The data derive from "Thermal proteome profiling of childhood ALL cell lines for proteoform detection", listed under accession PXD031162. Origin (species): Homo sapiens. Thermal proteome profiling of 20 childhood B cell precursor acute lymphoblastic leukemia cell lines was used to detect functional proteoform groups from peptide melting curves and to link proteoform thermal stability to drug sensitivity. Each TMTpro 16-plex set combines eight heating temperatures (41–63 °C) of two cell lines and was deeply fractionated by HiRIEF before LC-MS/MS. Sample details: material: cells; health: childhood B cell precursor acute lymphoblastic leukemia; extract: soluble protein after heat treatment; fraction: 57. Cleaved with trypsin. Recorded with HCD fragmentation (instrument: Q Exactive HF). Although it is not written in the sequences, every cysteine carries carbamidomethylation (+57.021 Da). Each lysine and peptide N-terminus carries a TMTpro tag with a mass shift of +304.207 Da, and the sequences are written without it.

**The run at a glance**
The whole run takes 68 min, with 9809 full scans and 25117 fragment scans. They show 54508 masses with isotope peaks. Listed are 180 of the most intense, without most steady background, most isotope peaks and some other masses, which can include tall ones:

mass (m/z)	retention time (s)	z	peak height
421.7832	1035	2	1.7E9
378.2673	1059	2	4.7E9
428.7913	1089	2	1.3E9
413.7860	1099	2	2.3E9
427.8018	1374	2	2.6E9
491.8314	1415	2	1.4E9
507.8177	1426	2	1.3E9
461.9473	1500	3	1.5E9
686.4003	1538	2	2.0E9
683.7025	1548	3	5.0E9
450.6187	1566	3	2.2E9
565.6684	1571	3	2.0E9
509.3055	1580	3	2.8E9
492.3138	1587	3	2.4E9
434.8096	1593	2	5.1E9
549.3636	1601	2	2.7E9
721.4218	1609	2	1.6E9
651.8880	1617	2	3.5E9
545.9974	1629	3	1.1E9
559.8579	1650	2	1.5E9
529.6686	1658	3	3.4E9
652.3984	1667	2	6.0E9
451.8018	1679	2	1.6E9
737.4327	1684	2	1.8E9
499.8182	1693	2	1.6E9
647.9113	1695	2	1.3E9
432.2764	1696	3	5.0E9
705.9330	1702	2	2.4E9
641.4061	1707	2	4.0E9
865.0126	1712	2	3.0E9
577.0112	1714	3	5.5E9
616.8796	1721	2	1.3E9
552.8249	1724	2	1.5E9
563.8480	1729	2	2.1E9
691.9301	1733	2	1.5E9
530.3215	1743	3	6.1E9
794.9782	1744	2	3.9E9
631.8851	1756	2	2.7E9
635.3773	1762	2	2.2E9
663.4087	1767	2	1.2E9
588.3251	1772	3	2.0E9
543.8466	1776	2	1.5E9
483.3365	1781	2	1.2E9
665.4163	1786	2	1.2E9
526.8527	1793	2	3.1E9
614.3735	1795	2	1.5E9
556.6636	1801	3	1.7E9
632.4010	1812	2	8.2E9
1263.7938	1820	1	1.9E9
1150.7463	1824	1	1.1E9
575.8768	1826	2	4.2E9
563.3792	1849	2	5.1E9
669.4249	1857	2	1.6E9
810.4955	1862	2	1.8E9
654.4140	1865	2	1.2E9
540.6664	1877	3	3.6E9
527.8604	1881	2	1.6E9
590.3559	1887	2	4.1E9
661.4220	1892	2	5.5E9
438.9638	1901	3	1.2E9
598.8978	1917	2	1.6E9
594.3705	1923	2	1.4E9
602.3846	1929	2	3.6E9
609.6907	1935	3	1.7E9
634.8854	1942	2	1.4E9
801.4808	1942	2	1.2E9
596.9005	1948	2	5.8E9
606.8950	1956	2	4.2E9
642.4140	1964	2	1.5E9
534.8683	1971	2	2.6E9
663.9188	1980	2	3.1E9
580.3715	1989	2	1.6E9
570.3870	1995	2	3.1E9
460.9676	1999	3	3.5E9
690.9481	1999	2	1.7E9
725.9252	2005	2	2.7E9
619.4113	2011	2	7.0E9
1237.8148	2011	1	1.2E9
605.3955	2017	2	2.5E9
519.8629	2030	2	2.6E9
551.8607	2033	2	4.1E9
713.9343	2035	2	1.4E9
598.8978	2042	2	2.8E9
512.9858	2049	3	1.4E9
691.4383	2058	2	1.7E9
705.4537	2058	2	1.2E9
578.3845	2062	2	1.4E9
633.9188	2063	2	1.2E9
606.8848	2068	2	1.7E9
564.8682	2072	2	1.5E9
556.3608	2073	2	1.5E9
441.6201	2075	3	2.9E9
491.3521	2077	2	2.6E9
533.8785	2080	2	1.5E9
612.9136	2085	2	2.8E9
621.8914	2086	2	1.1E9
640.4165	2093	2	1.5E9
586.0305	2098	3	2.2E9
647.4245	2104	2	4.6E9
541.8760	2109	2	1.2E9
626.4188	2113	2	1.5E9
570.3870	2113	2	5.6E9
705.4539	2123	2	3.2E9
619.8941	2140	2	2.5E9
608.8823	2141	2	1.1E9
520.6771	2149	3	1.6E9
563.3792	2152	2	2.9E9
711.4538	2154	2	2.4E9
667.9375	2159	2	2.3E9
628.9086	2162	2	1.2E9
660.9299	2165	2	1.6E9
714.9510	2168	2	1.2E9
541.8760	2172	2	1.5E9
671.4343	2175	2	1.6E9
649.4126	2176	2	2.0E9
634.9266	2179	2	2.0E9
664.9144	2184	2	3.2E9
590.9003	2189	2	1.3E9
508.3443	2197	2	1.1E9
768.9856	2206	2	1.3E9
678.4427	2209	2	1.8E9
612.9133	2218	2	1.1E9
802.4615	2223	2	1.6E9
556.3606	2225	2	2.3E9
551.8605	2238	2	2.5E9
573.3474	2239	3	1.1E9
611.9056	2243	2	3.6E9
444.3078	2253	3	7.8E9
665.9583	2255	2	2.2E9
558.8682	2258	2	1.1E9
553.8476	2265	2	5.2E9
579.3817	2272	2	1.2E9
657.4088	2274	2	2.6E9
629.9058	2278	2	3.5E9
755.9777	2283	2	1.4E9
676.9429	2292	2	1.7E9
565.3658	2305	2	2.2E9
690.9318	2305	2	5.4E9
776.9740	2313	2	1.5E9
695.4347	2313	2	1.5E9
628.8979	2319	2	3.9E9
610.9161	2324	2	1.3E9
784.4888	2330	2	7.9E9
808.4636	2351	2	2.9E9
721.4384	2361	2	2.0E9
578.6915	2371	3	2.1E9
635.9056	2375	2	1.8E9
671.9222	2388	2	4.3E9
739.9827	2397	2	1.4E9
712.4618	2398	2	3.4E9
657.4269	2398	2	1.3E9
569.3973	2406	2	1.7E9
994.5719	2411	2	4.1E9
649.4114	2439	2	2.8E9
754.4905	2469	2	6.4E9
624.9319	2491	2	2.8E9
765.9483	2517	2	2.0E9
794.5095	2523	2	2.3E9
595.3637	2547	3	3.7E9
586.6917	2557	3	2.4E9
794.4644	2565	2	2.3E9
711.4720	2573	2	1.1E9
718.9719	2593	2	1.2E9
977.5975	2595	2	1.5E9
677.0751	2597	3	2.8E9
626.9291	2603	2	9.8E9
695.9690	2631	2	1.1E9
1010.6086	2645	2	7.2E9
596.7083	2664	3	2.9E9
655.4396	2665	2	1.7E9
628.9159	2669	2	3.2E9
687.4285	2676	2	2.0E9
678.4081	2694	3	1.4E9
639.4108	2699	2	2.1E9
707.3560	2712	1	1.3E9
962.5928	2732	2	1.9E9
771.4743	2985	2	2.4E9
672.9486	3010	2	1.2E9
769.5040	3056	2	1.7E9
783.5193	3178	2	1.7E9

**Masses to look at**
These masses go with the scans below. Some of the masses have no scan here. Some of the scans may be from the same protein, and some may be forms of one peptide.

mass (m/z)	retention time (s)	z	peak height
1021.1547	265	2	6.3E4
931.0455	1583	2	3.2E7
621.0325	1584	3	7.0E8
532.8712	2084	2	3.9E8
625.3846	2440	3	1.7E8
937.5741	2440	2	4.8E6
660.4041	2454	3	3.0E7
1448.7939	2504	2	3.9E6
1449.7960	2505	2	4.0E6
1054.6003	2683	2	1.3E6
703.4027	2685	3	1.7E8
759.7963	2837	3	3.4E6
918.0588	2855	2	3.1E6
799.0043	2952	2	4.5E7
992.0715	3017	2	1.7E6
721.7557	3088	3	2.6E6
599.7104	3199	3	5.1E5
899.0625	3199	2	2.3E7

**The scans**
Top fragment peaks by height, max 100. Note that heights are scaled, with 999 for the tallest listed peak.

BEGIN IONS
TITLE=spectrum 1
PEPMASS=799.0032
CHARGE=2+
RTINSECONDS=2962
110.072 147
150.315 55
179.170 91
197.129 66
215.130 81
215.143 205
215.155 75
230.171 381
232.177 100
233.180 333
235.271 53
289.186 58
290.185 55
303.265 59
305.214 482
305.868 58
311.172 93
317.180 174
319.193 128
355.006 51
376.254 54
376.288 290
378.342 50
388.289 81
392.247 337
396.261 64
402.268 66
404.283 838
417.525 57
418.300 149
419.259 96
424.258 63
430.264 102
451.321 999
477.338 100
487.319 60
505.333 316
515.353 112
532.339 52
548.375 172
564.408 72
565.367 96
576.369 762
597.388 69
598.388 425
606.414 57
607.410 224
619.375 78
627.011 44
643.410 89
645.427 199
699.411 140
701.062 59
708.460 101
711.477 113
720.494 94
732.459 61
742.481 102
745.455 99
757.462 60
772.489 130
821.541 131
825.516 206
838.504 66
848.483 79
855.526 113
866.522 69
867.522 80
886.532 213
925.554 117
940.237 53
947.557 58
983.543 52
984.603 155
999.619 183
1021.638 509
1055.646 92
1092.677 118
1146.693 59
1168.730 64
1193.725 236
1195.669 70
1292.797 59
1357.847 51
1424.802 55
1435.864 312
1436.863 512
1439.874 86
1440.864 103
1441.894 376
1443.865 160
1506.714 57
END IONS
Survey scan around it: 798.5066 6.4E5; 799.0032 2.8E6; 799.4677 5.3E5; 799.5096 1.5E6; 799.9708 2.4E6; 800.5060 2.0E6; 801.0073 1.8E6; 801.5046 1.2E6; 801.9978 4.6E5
First choice: SLAPVNIFK
Assignment confidence: 0.99
Source protein: T-complex protein 1 subunit beta (CCT2, P78371)
Marked peaks:
451.321,y1
598.388,y2
711.477,y3
825.516,y4
1021.638,y6
1092.677,y7
392.247,b1
505.333,b2
576.369,b3
772.489,b5
886.532,b6
999.619,b7
1146.693,b8
487.319,b2-H2O
477.338,a2
548.375,a3
311.172,internal-PVN
424.258,internal-PVNI
305.214,intact tag

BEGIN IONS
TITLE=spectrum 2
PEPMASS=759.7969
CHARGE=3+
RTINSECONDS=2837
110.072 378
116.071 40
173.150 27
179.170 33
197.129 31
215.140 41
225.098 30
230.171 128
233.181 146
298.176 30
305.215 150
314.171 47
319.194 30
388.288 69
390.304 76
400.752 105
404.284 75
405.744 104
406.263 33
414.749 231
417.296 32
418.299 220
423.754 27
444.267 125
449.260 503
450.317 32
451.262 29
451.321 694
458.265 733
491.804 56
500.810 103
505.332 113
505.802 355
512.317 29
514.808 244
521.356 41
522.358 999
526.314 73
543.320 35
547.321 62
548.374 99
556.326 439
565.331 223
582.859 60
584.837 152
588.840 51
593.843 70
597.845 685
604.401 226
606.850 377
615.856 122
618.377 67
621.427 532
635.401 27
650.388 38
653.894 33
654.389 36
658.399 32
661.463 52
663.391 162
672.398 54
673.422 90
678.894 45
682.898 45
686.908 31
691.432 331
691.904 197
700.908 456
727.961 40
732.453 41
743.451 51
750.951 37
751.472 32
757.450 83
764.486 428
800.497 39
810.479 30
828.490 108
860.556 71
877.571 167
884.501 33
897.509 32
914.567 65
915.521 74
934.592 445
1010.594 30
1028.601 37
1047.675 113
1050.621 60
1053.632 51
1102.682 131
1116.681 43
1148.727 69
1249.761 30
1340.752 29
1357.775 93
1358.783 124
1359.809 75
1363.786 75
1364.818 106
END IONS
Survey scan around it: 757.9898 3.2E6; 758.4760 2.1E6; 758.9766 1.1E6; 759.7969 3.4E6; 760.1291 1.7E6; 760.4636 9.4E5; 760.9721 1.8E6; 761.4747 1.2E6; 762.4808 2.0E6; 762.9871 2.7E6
First choice: TVVSHSLTTLGLE(+14.02)VAK
Assignment confidence: 0.90
Source protein: Lamina-associated polypeptide 2, isoform alpha (TMPO, P42166)
Marked peaks:
451.321,y1
522.358,y2
621.427,y3
764.486,y4
877.571,y5
934.592,y6
1047.675,y7
1148.727,y8
1249.761,y9
406.263,b1
505.332,b2
604.401,b3
691.432,b4
828.490,b5
414.749,b5²⁺
915.521,b6
458.265,b6²⁺
1028.601,b7
514.808,b7²⁺
565.331,b8²⁺
615.856,b9²⁺
672.398,b10²⁺
700.908,b11²⁺
757.450,b12²⁺
673.422,b4-H2O
810.479,b5-H2O
405.744,b5-H2O²⁺
897.509,b6-H2O
449.260,b6-H2O²⁺
1010.594,b7-H2O
505.802,b7-H2O²⁺
556.326,b8-H2O²⁺
606.850,b9-H2O²⁺
663.391,b10-H2O²⁺
691.904,b11-H2O²⁺
800.497,a5
197.129,internal-LT-H2O
215.140,internal-LT
225.098,internal-SH
314.171,internal-GLE(+14.02)
110.072,H immonium
305.215,intact tag

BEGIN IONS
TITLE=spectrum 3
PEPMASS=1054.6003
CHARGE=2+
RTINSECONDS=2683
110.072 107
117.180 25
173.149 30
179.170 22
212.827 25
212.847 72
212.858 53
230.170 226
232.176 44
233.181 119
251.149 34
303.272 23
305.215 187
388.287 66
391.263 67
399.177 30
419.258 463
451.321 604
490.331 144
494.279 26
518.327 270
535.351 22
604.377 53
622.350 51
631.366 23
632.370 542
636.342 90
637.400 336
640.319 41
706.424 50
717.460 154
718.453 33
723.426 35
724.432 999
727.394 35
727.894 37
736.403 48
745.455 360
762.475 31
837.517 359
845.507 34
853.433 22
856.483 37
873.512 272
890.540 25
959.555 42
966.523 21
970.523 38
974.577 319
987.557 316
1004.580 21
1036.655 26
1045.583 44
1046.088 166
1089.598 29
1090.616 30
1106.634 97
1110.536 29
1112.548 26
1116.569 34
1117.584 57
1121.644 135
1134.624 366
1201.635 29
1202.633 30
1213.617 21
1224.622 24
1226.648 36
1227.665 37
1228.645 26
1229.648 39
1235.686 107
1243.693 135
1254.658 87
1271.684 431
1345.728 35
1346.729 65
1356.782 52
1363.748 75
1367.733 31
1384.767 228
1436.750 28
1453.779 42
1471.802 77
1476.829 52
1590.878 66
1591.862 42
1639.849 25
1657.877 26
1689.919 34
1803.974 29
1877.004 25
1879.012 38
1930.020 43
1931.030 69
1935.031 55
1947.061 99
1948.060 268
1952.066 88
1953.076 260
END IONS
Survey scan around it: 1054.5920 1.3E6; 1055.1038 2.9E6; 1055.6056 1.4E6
First choice: NVNIQNFHISWK
Assignment confidence: 0.99
Source protein: Alpha-actinin-1 (ACTN1, P12814)
Marked peaks:
451.321,y1
637.400,y2
724.432,y3
837.517,y4
974.577,y5
1121.644,y6
1235.686,y7
1363.748,y8
1476.829,y9
1590.878,y10
419.258,b1
518.327,b2
632.370,b3
745.455,b4
873.512,b5
987.557,b6
1134.624,b7
1271.684,b8
636.342,b8²⁺
1384.767,b9
1471.802,b10
736.403,b10²⁺
1657.877,b11
706.424,y3-H2O
1345.728,y8-H2O
1346.729,y8-NH3
856.483,b5-NH3
970.523,b6-NH3
1254.658,b8-NH3
1367.733,b9-NH3
1453.779,b10-H2O
727.394,b10-H2O²⁺
727.894,b10-NH3²⁺
391.263,a1
490.331,a2
604.377,a3
717.460,a4
959.555,a6
1106.634,a7
1243.693,a8
1046.088,prec-NH3²⁺
251.149,internal-HI
399.177,internal-NFH
110.072,H immonium
305.215,intact tag

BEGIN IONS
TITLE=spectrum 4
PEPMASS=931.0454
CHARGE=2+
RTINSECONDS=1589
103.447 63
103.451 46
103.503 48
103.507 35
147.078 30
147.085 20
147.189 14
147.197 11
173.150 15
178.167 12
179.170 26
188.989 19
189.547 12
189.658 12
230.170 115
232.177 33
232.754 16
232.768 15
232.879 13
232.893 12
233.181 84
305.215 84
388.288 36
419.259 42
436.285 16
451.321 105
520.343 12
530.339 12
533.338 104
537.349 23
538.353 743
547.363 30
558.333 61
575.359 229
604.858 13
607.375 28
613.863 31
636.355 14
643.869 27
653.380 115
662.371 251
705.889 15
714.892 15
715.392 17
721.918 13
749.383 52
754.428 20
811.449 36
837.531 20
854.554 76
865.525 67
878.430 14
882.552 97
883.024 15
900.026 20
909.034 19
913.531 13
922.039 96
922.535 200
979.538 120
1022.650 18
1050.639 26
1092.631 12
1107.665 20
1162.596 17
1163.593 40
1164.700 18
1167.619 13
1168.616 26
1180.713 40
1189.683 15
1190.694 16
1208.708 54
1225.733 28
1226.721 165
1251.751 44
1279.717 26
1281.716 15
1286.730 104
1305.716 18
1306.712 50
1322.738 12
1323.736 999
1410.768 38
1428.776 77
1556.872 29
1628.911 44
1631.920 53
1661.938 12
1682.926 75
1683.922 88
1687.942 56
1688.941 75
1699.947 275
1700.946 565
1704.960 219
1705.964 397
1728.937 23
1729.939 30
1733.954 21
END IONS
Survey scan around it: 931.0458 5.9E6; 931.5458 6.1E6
First choice: NRPPLPAGTN(+0.98)SK
Assignment confidence: 0.99
Source protein: Lamina-associated polypeptide 2, isoform alpha (TMPO, P42166)
Marked peaks:
451.321,y1
538.353,y2
653.380,y3
754.428,y4
811.449,y5
979.538,y7
1092.631,y8
1189.683,y9
1286.730,y10
643.869,y10²⁺
721.918,y11²⁺
419.259,b1
575.359,b2
882.552,b5
1050.639,b7
1107.665,b8
1208.708,b9
604.858,b9²⁺
1323.736,b10
662.371,b10²⁺
1410.768,b11
705.889,b11²⁺
520.343,y2-H2O
636.355,y3-NH3
558.333,b2-NH3
865.525,b5-NH3
1190.694,b9-H2O
1305.716,b10-H2O
1306.712,b10-NH3
547.363,a2
854.554,a5
1022.650,a7
1180.713,a9
922.039,prec-H2O²⁺
922.535,prec-NH3²⁺
305.215,intact tag

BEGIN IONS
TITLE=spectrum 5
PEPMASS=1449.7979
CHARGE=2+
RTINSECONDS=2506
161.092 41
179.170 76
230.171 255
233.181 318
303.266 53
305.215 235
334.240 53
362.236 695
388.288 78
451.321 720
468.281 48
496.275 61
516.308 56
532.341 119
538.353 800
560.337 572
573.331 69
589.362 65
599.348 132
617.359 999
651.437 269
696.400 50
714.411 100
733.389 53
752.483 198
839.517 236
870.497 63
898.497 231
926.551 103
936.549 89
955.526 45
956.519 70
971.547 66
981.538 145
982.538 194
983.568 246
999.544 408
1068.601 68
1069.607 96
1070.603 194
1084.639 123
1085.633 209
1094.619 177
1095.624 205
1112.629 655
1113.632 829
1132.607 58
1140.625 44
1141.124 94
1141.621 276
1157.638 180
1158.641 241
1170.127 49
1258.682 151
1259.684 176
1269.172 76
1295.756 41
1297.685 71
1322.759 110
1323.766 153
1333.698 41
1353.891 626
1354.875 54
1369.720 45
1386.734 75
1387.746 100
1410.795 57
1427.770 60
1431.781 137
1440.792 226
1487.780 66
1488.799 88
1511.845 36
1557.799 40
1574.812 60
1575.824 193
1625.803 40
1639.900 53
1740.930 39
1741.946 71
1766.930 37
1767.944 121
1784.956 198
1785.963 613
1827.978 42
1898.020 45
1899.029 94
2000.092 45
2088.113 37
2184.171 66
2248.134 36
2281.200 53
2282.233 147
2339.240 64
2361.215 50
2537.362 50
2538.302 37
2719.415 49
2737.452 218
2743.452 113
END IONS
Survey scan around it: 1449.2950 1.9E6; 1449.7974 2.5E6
First choice: GPTGPPSTLPLSTQTSSGSSTLSK selected as M+2
Assignment confidence: 0.55
Close rivals: GPTGPPSTLPLSTQ(+0.98)TSSGSSTLSK selected as M+1 (0.40)
Source protein: Arf-GAP with SH3 domain, ANK repeat and PH domain-containing protein 1 (ASAP1, Q9ULH1)
Marked peaks (best match):
451.321,y1
538.353,y2
651.437,y3
752.483,y4
839.517,y5
926.551,y6
983.568,y7
1070.603,y8
1157.638,y9
1258.682,y10
1386.734,y11
1487.780,y12
1574.812,y13
1784.956,y15
1140.625,y20²⁺
362.236,b1
560.337,b3
617.359,b4
714.411,b5
898.497,b7
999.544,b8
1112.629,b9
1322.759,b11
1369.720,y11-NH3
1557.799,y13-NH3
1767.944,y15-NH3
599.348,b4-H2O
696.400,b5-H2O
981.538,b8-H2O
1094.619,b9-H2O
334.240,a1
532.341,a3
589.362,a4
870.497,a7
971.547,a8
1084.639,a9
496.275,internal-PPSTL
305.215,intact tag
982.538,b8-H2O M+1
1085.633,a9 M+1
1095.624,b9-H2O M+1
1113.632,b9 M+1
1141.124,y20²⁺ M+1
1141.621,y20²⁺ M+2
1158.641,y9 M+1
1259.684,y10 M+1
1323.766,b11 M+1
1387.746,y11 M+1
1575.824,y13 M+1
1785.963,y15 M+1

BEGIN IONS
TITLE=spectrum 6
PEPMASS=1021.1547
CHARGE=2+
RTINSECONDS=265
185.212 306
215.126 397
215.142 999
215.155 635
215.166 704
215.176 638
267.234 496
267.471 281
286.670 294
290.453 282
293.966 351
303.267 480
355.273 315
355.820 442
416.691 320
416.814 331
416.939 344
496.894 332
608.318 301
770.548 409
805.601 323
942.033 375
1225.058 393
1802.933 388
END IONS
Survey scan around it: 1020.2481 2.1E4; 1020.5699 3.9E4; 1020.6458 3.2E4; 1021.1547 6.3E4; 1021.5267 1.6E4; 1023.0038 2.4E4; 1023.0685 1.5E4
First choice: no reliable match

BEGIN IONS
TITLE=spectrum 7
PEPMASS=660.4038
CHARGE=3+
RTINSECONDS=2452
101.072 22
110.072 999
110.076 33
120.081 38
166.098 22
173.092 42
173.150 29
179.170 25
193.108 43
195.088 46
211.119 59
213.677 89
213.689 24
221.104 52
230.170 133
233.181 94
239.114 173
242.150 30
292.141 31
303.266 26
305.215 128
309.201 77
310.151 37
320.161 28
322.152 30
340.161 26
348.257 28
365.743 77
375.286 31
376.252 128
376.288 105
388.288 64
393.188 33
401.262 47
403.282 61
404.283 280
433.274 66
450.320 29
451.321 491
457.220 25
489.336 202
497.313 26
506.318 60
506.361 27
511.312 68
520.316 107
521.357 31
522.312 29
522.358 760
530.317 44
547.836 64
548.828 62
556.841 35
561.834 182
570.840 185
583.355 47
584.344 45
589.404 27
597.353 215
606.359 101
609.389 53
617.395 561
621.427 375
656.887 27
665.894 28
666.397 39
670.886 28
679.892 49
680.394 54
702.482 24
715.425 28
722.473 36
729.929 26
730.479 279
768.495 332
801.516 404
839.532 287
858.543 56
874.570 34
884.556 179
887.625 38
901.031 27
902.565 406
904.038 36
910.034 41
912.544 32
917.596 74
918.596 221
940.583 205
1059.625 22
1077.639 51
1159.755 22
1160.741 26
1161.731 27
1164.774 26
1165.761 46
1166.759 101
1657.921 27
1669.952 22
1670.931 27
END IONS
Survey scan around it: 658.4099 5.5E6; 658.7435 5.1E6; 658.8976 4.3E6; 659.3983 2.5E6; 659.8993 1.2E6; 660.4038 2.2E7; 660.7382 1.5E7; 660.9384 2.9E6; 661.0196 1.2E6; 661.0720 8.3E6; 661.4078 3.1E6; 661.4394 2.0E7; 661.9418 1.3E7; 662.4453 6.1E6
First choice: ALQIATHTAFVAK
Assignment confidence: 0.99
Source protein: Lamina-associated polypeptide 2, isoform alpha (TMPO, P42166)
Marked peaks:
451.321,y1
522.358,y2
621.427,y3
768.495,y4
839.532,y5
940.583,y6
1077.639,y7
376.252,b1
489.336,b2
617.395,b3
730.479,b4
801.516,b5
902.565,b6
520.316,b7²⁺
570.840,b8²⁺
606.359,b9²⁺
679.892,b10²⁺
1059.625,y7-H2O
530.317,y7-H2O²⁺
884.556,b6-H2O
511.312,b7-H2O²⁺
561.834,b8-H2O²⁺
597.353,b9-H2O²⁺
670.886,b10-H2O²⁺
348.257,a1
589.404,a3
702.482,a4
874.570,a6
173.092,internal-AT
211.119,internal-TH-CO
221.104,internal-TH-H2O
239.114,internal-TH
242.150,internal-LQ
292.141,internal-ATH-H2O
310.151,internal-ATH
320.161,internal-TAF
322.152,internal-THT-H2O
340.161,internal-THT
457.220,internal-HTAF
101.072,Q immonium
110.072,H immonium
120.081,F immonium
305.215,intact tag
680.394,b10²⁺ M+1

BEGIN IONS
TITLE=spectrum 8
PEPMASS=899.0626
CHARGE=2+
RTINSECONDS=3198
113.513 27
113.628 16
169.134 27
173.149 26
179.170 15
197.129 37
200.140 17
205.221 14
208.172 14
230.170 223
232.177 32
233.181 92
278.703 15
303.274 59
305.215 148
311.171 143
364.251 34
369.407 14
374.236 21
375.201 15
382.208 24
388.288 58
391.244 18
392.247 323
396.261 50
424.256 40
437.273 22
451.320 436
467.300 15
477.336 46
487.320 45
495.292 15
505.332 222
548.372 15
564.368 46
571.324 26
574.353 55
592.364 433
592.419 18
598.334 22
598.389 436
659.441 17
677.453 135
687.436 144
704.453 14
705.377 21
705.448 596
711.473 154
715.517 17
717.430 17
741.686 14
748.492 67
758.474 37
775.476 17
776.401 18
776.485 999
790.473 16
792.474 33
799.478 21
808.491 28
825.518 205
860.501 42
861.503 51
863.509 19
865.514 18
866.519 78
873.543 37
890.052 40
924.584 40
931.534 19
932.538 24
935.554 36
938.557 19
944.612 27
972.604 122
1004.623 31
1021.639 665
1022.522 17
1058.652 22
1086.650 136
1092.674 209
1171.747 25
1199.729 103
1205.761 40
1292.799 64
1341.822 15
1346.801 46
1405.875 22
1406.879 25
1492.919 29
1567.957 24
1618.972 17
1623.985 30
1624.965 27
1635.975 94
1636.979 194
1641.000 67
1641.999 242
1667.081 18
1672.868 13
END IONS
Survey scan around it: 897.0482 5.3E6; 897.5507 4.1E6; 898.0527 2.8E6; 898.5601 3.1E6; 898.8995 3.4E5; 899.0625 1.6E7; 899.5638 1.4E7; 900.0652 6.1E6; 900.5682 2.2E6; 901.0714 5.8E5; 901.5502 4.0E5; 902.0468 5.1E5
Against scan 1, this peptide measures about 200.12 Da heavier. The peaks in common include scan 1's b1, b2, y1, y2, y3, y4, y6 and y7. Moved by the same mass: scan 1's b3 to 776.485 (b5 here), b5 to 972.604 (b7 here), b6 to 1086.650 (b8 here), b7 to 1199.729 (b9 here), b8 to 1346.801 (b10 here).
First choice: SLSLAPVNIFK
Assignment confidence: 0.99
Source protein: T-complex protein 1 subunit beta (CCT2, P78371)
Marked peaks:
451.320,y1
598.389,y2
711.473,y3
825.518,y4
924.584,y5
1021.639,y6
1092.674,y7
1205.761,y8
1292.799,y9
1405.875,y10
392.247,b1
505.332,b2
592.364,b3
705.448,b4
776.485,b5
873.543,b6
972.604,b7
1086.650,b8
1199.729,b9
1346.801,b10
808.491,y4-NH3
487.320,b2-H2O
574.353,b3-H2O
687.436,b4-H2O
758.474,b5-H2O
364.251,a1
477.336,a2
564.368,a3
677.453,a4
748.492,a5
944.612,a7
1058.652,a8
890.052,prec-H2O²⁺
169.134,internal-PV-CO
197.129,internal-PV
311.171,internal-PVN
375.201,internal-NIF
382.208,internal-APVN
424.256,internal-PVNI
571.324,internal-PVNIF
305.215,intact tag
1406.879,y10 M+1

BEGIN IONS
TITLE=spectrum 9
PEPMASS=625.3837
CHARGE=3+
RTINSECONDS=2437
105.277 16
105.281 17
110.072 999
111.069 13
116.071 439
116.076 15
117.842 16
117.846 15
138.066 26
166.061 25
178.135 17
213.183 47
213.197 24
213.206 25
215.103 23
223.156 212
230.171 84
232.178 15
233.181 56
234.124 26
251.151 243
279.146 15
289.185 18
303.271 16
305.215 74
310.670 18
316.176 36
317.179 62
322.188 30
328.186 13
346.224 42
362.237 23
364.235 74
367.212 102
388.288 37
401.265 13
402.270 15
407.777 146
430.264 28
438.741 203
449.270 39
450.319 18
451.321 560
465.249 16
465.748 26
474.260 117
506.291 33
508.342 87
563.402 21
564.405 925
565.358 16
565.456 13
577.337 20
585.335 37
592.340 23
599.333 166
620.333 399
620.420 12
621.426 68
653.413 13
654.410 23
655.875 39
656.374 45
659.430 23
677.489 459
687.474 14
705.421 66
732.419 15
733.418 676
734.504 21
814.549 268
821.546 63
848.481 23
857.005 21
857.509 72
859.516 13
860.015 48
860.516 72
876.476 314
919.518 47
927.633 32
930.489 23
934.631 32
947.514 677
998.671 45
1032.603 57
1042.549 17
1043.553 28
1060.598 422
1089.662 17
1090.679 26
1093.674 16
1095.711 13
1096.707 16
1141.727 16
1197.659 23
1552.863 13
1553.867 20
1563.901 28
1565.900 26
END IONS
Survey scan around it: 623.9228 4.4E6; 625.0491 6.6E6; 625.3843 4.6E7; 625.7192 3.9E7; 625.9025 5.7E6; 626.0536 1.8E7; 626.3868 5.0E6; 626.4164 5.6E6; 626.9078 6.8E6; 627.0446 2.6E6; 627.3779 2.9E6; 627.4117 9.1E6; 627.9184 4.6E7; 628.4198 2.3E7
First choice: GSGNLE(+14.02)AIHIIK
Assignment confidence: 0.90
Source protein: T-complex protein 1 subunit beta (CCT2, P78371)
Marked peaks:
451.321,y1
564.405,y2
677.489,y3
814.549,y4
407.777,y4²⁺
927.633,y5
998.671,y6
1141.727,y7
362.237,b1
449.270,b2
506.291,b3
620.333,b4
733.418,b5
876.476,b6
947.514,b7
1060.598,b8
1197.659,b9
599.333,b9²⁺
655.875,b10²⁺
930.489,b7-NH3
592.340,a4
705.421,a5
848.481,a6
919.518,a7
1032.603,a8
215.103,internal-E(+14.02)A
223.156,internal-IH-CO
251.151,internal-IH
322.188,internal-AIH
328.186,internal-LE(+14.02)A
364.235,internal-IHI
465.249,internal-E(+14.02)AIH
110.072,H immonium
305.215,intact tag
656.374,b10²⁺ M+1

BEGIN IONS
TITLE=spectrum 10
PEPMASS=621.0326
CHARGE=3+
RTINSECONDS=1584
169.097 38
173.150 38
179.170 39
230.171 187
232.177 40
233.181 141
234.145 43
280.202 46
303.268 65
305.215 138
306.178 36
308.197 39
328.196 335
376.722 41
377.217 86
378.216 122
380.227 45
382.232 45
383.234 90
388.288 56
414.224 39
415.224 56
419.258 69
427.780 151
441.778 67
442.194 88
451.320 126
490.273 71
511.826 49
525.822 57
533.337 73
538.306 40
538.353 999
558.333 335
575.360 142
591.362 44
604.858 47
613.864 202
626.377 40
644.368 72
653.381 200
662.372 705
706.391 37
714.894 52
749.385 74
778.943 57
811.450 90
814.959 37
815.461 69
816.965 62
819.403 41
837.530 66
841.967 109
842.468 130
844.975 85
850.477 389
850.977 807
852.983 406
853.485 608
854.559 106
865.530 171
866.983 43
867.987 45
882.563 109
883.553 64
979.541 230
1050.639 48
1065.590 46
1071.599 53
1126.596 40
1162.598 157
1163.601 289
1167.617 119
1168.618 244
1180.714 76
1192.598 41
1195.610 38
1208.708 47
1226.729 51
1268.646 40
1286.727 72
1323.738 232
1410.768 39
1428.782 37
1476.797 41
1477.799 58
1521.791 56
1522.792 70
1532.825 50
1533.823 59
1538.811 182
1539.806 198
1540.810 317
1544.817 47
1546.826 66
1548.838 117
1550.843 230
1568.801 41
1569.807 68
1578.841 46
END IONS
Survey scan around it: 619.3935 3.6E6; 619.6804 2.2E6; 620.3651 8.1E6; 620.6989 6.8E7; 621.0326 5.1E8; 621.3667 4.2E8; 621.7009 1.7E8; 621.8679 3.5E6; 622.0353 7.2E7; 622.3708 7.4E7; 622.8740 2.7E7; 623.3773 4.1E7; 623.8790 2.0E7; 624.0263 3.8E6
Same neutral mass as scan 4, in a different charge state and at about the same time. Recurring here: scan 4's b10²⁺, b11, y1, y2, y3, y5, y7 and y10.
First choice: NRPPLPAGTN(+0.98)SK
Assignment confidence: 0.99
Source protein: Lamina-associated polypeptide 2, isoform alpha (TMPO, P42166)
Marked peaks:
451.320,y1
538.353,y2
653.381,y3
811.450,y5
979.541,y7
490.273,y7²⁺
1286.727,y10
419.258,b1
575.360,b2
441.778,b5²⁺
1050.639,b7
525.822,b7²⁺
1208.708,b9
604.858,b9²⁺
1323.738,b10
662.372,b10²⁺
1410.768,b11
538.306,y8-NH3²⁺
558.333,b2-NH3
328.196,b3-NH3²⁺
376.722,b4-NH3²⁺
865.530,b5-NH3
1180.714,a9
308.197,internal-PPL
442.194,internal-PAGTN(+0.98)
305.215,intact tag

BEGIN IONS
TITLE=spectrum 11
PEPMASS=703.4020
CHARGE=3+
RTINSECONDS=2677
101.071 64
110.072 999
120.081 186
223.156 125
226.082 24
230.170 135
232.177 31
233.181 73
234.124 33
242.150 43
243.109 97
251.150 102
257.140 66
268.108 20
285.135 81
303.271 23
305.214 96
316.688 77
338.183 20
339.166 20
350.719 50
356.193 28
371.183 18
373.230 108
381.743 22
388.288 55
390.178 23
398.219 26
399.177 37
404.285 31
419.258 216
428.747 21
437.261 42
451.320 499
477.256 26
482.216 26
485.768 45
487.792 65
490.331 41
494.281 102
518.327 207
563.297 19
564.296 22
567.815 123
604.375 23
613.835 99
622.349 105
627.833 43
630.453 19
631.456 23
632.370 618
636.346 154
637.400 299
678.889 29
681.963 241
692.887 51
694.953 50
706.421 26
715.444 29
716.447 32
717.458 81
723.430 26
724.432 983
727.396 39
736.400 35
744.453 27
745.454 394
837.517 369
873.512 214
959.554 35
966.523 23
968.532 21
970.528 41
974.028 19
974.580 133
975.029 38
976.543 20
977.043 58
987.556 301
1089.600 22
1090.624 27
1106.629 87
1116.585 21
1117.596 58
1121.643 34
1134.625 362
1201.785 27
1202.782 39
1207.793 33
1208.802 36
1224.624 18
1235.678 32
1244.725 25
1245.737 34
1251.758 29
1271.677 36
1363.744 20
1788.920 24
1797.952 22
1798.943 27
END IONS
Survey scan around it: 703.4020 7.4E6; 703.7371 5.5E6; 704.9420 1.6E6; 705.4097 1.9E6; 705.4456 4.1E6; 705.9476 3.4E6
Same neutral mass as scan 3, in a different charge state and at about the same time. Recurring here: scan 3's y1, y2, y3, y4, y5, y6, y7 and y8.
First choice: NVNIQNFHISWK
Assignment confidence: 0.99
Source protein: Alpha-actinin-1 (ACTN1, P12814)
Marked peaks:
451.320,y1
637.400,y2
724.432,y3
837.517,y4
974.580,y5
487.792,y5²⁺
1121.643,y6
1235.678,y7
1363.744,y8
419.258,b1
518.327,b2
632.370,b3
745.454,b4
873.512,b5
987.556,b6
1134.625,b7
1271.677,b8
636.346,b8²⁺
692.887,b9²⁺
736.400,b10²⁺
706.421,y3-H2O
970.528,b6-NH3
1117.596,b7-NH3
627.833,b8-NH3²⁺
727.396,b10-H2O²⁺
490.331,a2
604.375,a3
717.458,a4
959.554,a6
1106.629,a7
223.156,internal-HI-CO
242.150,internal-IQ
243.109,internal-QN
251.150,internal-HI
257.140,internal-FH-CO
285.135,internal-FH
338.183,internal-HIS
356.193,internal-NIQ
390.178,internal-QNF
398.219,internal-FHI
399.177,internal-NFH
101.071,Q immonium
110.072,H immonium
120.081,F immonium
305.214,intact tag

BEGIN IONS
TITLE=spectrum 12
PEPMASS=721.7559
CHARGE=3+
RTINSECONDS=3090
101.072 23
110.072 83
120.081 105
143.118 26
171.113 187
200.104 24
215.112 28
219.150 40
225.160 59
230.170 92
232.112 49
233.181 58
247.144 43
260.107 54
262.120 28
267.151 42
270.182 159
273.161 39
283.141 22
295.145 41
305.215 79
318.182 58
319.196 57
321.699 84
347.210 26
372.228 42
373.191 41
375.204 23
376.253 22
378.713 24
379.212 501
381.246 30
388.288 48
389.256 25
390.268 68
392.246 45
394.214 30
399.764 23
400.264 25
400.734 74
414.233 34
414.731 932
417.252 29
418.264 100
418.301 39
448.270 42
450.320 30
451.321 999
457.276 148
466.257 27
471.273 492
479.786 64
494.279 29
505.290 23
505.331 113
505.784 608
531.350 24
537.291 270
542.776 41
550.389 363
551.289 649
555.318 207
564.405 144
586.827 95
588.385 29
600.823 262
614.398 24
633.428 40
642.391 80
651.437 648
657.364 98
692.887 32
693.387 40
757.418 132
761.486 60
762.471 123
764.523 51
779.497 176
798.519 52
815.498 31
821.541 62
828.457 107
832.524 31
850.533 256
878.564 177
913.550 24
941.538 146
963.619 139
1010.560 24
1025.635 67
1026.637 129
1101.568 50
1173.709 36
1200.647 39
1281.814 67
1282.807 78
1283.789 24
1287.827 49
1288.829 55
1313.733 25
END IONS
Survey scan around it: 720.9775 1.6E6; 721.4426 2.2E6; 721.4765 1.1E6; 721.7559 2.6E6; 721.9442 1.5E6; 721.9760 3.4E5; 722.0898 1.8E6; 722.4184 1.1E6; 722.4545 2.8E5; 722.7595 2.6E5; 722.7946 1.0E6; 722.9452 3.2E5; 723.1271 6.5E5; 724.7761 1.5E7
First choice: SLHDALCVLAQTVK
Assignment confidence: 0.99
Source protein: T-complex protein 1 subunit beta (CCT2, P78371)
Marked peaks:
451.321,y1
550.389,y2
651.437,y3
779.497,y4
850.533,y5
963.619,y6
392.246,b1
505.331,b2
642.391,b3
321.699,b3²⁺
757.418,b4
379.212,b4²⁺
828.457,b5
414.731,b5²⁺
941.538,b6
471.273,b6²⁺
1101.568,b7
551.289,b7²⁺
1200.647,b8
600.823,b8²⁺
1313.733,b9
657.364,b9²⁺
692.887,b10²⁺
633.428,y3-H2O
761.486,y4-H2O
762.471,y4-NH3
381.246,y4-H2O²⁺
832.524,y5-H2O
417.252,y5-NH3²⁺
614.398,a3
913.550,a6
200.104,internal-AQ
232.112,internal-CV-CO
260.107,internal-CV
373.191,internal-LCV
414.233,internal-LAQT
101.072,Q immonium
110.072,H immonium
305.215,intact tag
693.387,b10²⁺ M+1

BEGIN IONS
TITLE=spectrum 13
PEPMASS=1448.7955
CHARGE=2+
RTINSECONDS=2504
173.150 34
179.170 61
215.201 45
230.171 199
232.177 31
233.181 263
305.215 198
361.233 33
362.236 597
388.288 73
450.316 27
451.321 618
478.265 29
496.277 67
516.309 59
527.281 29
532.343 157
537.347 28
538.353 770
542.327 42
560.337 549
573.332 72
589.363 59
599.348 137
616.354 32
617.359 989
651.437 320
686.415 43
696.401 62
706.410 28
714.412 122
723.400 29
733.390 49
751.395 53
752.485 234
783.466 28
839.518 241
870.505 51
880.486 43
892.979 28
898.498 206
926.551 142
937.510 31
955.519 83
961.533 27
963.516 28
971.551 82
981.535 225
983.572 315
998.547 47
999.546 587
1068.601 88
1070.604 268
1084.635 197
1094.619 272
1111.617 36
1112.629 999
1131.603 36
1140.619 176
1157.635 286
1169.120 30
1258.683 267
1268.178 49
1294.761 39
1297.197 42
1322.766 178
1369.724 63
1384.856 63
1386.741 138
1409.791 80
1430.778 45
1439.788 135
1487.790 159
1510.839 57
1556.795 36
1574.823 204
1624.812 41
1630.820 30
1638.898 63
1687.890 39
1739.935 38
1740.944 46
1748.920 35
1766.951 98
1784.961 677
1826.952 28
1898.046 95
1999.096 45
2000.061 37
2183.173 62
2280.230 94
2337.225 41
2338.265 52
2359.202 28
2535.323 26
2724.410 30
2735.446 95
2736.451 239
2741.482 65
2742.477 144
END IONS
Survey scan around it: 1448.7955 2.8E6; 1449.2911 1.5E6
First choice: GPTGPPSTLPLSTQTSSGSSTLSK
Assignment confidence: 0.99
Source protein: Arf-GAP with SH3 domain, ANK repeat and PH domain-containing protein 1 (ASAP1, Q9ULH1)
Marked peaks:
451.321,y1
538.353,y2
651.437,y3
752.485,y4
839.518,y5
926.551,y6
983.572,y7
1070.604,y8
1157.635,y9
1258.683,y10
1386.741,y11
1487.790,y12
1574.823,y13
1784.961,y15
892.979,y15²⁺
1898.046,y16
1999.096,y17
2183.173,y19
2280.230,y20
1140.619,y20²⁺
1169.120,y21²⁺
1268.178,y23²⁺
362.236,b1
560.337,b3
617.359,b4
714.412,b5
898.498,b7
999.546,b8
1112.629,b9
1322.766,b11
1409.791,b12
1510.839,b13
1638.898,b14
1369.724,y11-NH3
1766.951,y15-H2O
1131.603,y20-H2O²⁺
542.327,b3-H2O
599.348,b4-H2O
696.401,b5-H2O
880.486,b7-H2O
981.535,b8-H2O
1094.619,b9-H2O
532.343,a3
589.363,a4
686.415,a5
870.505,a7
971.551,a8
1084.635,a9
1439.788,prec-H2O²⁺
496.277,internal-PPSTL
527.281,internal-PLSTQ
305.215,intact tag

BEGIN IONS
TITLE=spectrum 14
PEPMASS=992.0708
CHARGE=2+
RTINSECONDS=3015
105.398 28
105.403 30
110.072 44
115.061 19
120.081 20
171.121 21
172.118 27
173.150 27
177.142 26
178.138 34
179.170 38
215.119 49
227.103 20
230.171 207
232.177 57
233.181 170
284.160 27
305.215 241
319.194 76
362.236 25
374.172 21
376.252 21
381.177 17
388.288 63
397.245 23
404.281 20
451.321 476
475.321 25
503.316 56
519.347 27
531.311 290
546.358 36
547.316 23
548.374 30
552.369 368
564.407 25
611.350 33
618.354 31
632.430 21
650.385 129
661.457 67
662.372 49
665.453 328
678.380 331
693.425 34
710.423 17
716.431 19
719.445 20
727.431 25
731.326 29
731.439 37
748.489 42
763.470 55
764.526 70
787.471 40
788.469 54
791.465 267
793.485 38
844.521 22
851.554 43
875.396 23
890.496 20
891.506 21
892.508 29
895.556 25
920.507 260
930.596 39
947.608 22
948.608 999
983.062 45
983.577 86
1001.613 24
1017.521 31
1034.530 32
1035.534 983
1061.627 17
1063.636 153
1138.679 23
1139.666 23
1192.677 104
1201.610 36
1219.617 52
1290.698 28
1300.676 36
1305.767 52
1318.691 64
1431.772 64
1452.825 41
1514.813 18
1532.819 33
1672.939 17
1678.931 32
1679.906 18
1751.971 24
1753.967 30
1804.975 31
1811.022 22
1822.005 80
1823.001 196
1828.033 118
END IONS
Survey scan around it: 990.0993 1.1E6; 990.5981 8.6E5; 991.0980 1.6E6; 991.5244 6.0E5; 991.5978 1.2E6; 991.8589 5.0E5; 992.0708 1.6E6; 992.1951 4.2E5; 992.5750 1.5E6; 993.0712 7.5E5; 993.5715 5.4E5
First choice: PEFLEDPSVLTK
Assignment confidence: 0.99
Source protein: Lamina-associated polypeptide 2, isoform alpha (TMPO, P42166)
Marked peaks:
451.321,y1
552.369,y2
665.453,y3
764.526,y4
851.554,y5
948.608,y6
1063.636,y7
1192.677,y8
1305.767,y9
1452.825,y10
531.311,b2
678.380,b3
791.465,b4
920.507,b5
1035.534,b6
1219.617,b8
1318.691,b9
1431.772,b10
1532.819,b11
930.596,y6-H2O
1017.521,b6-H2O
1201.610,b8-H2O
1300.676,b9-H2O
1514.813,b11-H2O
503.316,a2
650.385,a3
763.470,a4
892.508,a5
1290.698,a9
983.062,prec-H2O²⁺
284.160,internal-PSV
397.245,internal-PSVL
120.081,F immonium
305.215,intact tag

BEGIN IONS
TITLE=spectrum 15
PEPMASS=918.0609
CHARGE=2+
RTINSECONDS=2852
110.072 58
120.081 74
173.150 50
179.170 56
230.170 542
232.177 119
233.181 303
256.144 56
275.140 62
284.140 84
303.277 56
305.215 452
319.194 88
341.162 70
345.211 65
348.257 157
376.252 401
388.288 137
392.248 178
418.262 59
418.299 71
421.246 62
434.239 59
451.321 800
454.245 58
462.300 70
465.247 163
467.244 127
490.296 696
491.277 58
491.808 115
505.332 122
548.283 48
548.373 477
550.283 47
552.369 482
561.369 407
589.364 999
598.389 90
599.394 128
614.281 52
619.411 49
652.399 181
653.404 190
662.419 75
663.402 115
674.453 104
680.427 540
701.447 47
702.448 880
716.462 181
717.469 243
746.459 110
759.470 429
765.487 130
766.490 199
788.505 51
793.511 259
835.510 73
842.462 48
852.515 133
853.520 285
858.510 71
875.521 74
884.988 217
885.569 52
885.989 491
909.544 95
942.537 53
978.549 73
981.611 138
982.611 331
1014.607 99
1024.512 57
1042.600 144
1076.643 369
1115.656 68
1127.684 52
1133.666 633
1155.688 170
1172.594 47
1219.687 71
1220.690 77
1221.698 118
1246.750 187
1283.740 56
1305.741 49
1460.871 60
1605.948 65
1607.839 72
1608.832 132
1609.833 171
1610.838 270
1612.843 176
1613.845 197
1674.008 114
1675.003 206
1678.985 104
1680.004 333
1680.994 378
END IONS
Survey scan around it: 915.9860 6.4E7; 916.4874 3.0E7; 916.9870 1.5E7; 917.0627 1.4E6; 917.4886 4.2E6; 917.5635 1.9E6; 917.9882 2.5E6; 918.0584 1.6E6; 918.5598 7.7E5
First choice: ANVIGPWIQTK
Assignment confidence: 0.99
Source protein: Alpha-actinin-1 (ACTN1, P12814)
Marked peaks:
451.321,y1
552.369,y2
680.427,y3
793.511,y4
1076.643,y6
1133.666,y7
1246.750,y8
376.252,b1
490.296,b2
589.364,b3
702.448,b4
759.470,b5
1042.600,b7
1155.688,b8
1283.740,b9
662.419,y3-H2O
663.402,y3-NH3
1115.656,y7-H2O
348.257,a1
462.300,a2
561.369,a3
674.453,a4
1014.607,a7
1127.684,a8
909.544,prec-NH3²⁺
256.144,internal-PW-CO
284.140,internal-PW
341.162,internal-GPW
454.245,internal-IGPW
305.215,intact tag

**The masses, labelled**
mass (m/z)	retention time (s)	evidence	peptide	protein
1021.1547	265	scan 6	unassigned	-
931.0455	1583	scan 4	NRPPLPAGTN(+0.98)SK	TMPO
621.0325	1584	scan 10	NRPPLPAGTN(+0.98)SK	TMPO
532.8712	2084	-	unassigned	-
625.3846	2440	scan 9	GSGNLE(+14.02)AIHIIK	CCT2
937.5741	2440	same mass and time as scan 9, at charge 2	GSGNLE(+14.02)AIHIIK	CCT2
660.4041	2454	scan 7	ALQIATHTAFVAK	TMPO
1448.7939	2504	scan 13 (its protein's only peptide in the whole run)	GPTGPPSTLPLSTQTSSGSSTLSK	ASAP1 (rests on one peptide)
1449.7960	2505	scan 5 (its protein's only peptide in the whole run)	GPTGPPSTLPLSTQTSSGSSTLSK selected as M+2 (uncertain)	ASAP1 (rests on one peptide)
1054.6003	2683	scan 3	NVNIQNFHISWK	ACTN1
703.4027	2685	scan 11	NVNIQNFHISWK	ACTN1
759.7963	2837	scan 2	TVVSHSLTTLGLE(+14.02)VAK	TMPO
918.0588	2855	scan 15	ANVIGPWIQTK	ACTN1
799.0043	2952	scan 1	SLAPVNIFK	CCT2
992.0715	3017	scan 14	PEFLEDPSVLTK	TMPO
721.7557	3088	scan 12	SLHDALCVLAQTVK	CCT2
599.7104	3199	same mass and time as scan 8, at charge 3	SLSLAPVNIFK	CCT2
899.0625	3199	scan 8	SLSLAPVNIFK	CCT2

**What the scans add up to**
- Scans 1, 8, 9 and 12: 4 peptides of T-complex protein 1 subunit beta (CCT2, P78371). These scans cover residues 3-13, 192-203 and 389-402 of its 535 residues.
- Scans 2, 4, 7, 10 and 14: 4 peptides of Lamina-associated polypeptide 2, isoform alpha (TMPO, P42166). These scans cover residues 2-13, 49-60, 463-478 and 579-591 of its 694 residues.
- Scans 3, 11 and 15: 2 peptides of Alpha-actinin-1 (ACTN1, P12814). These scans cover residues 163-174 and 639-649 of its 892 residues.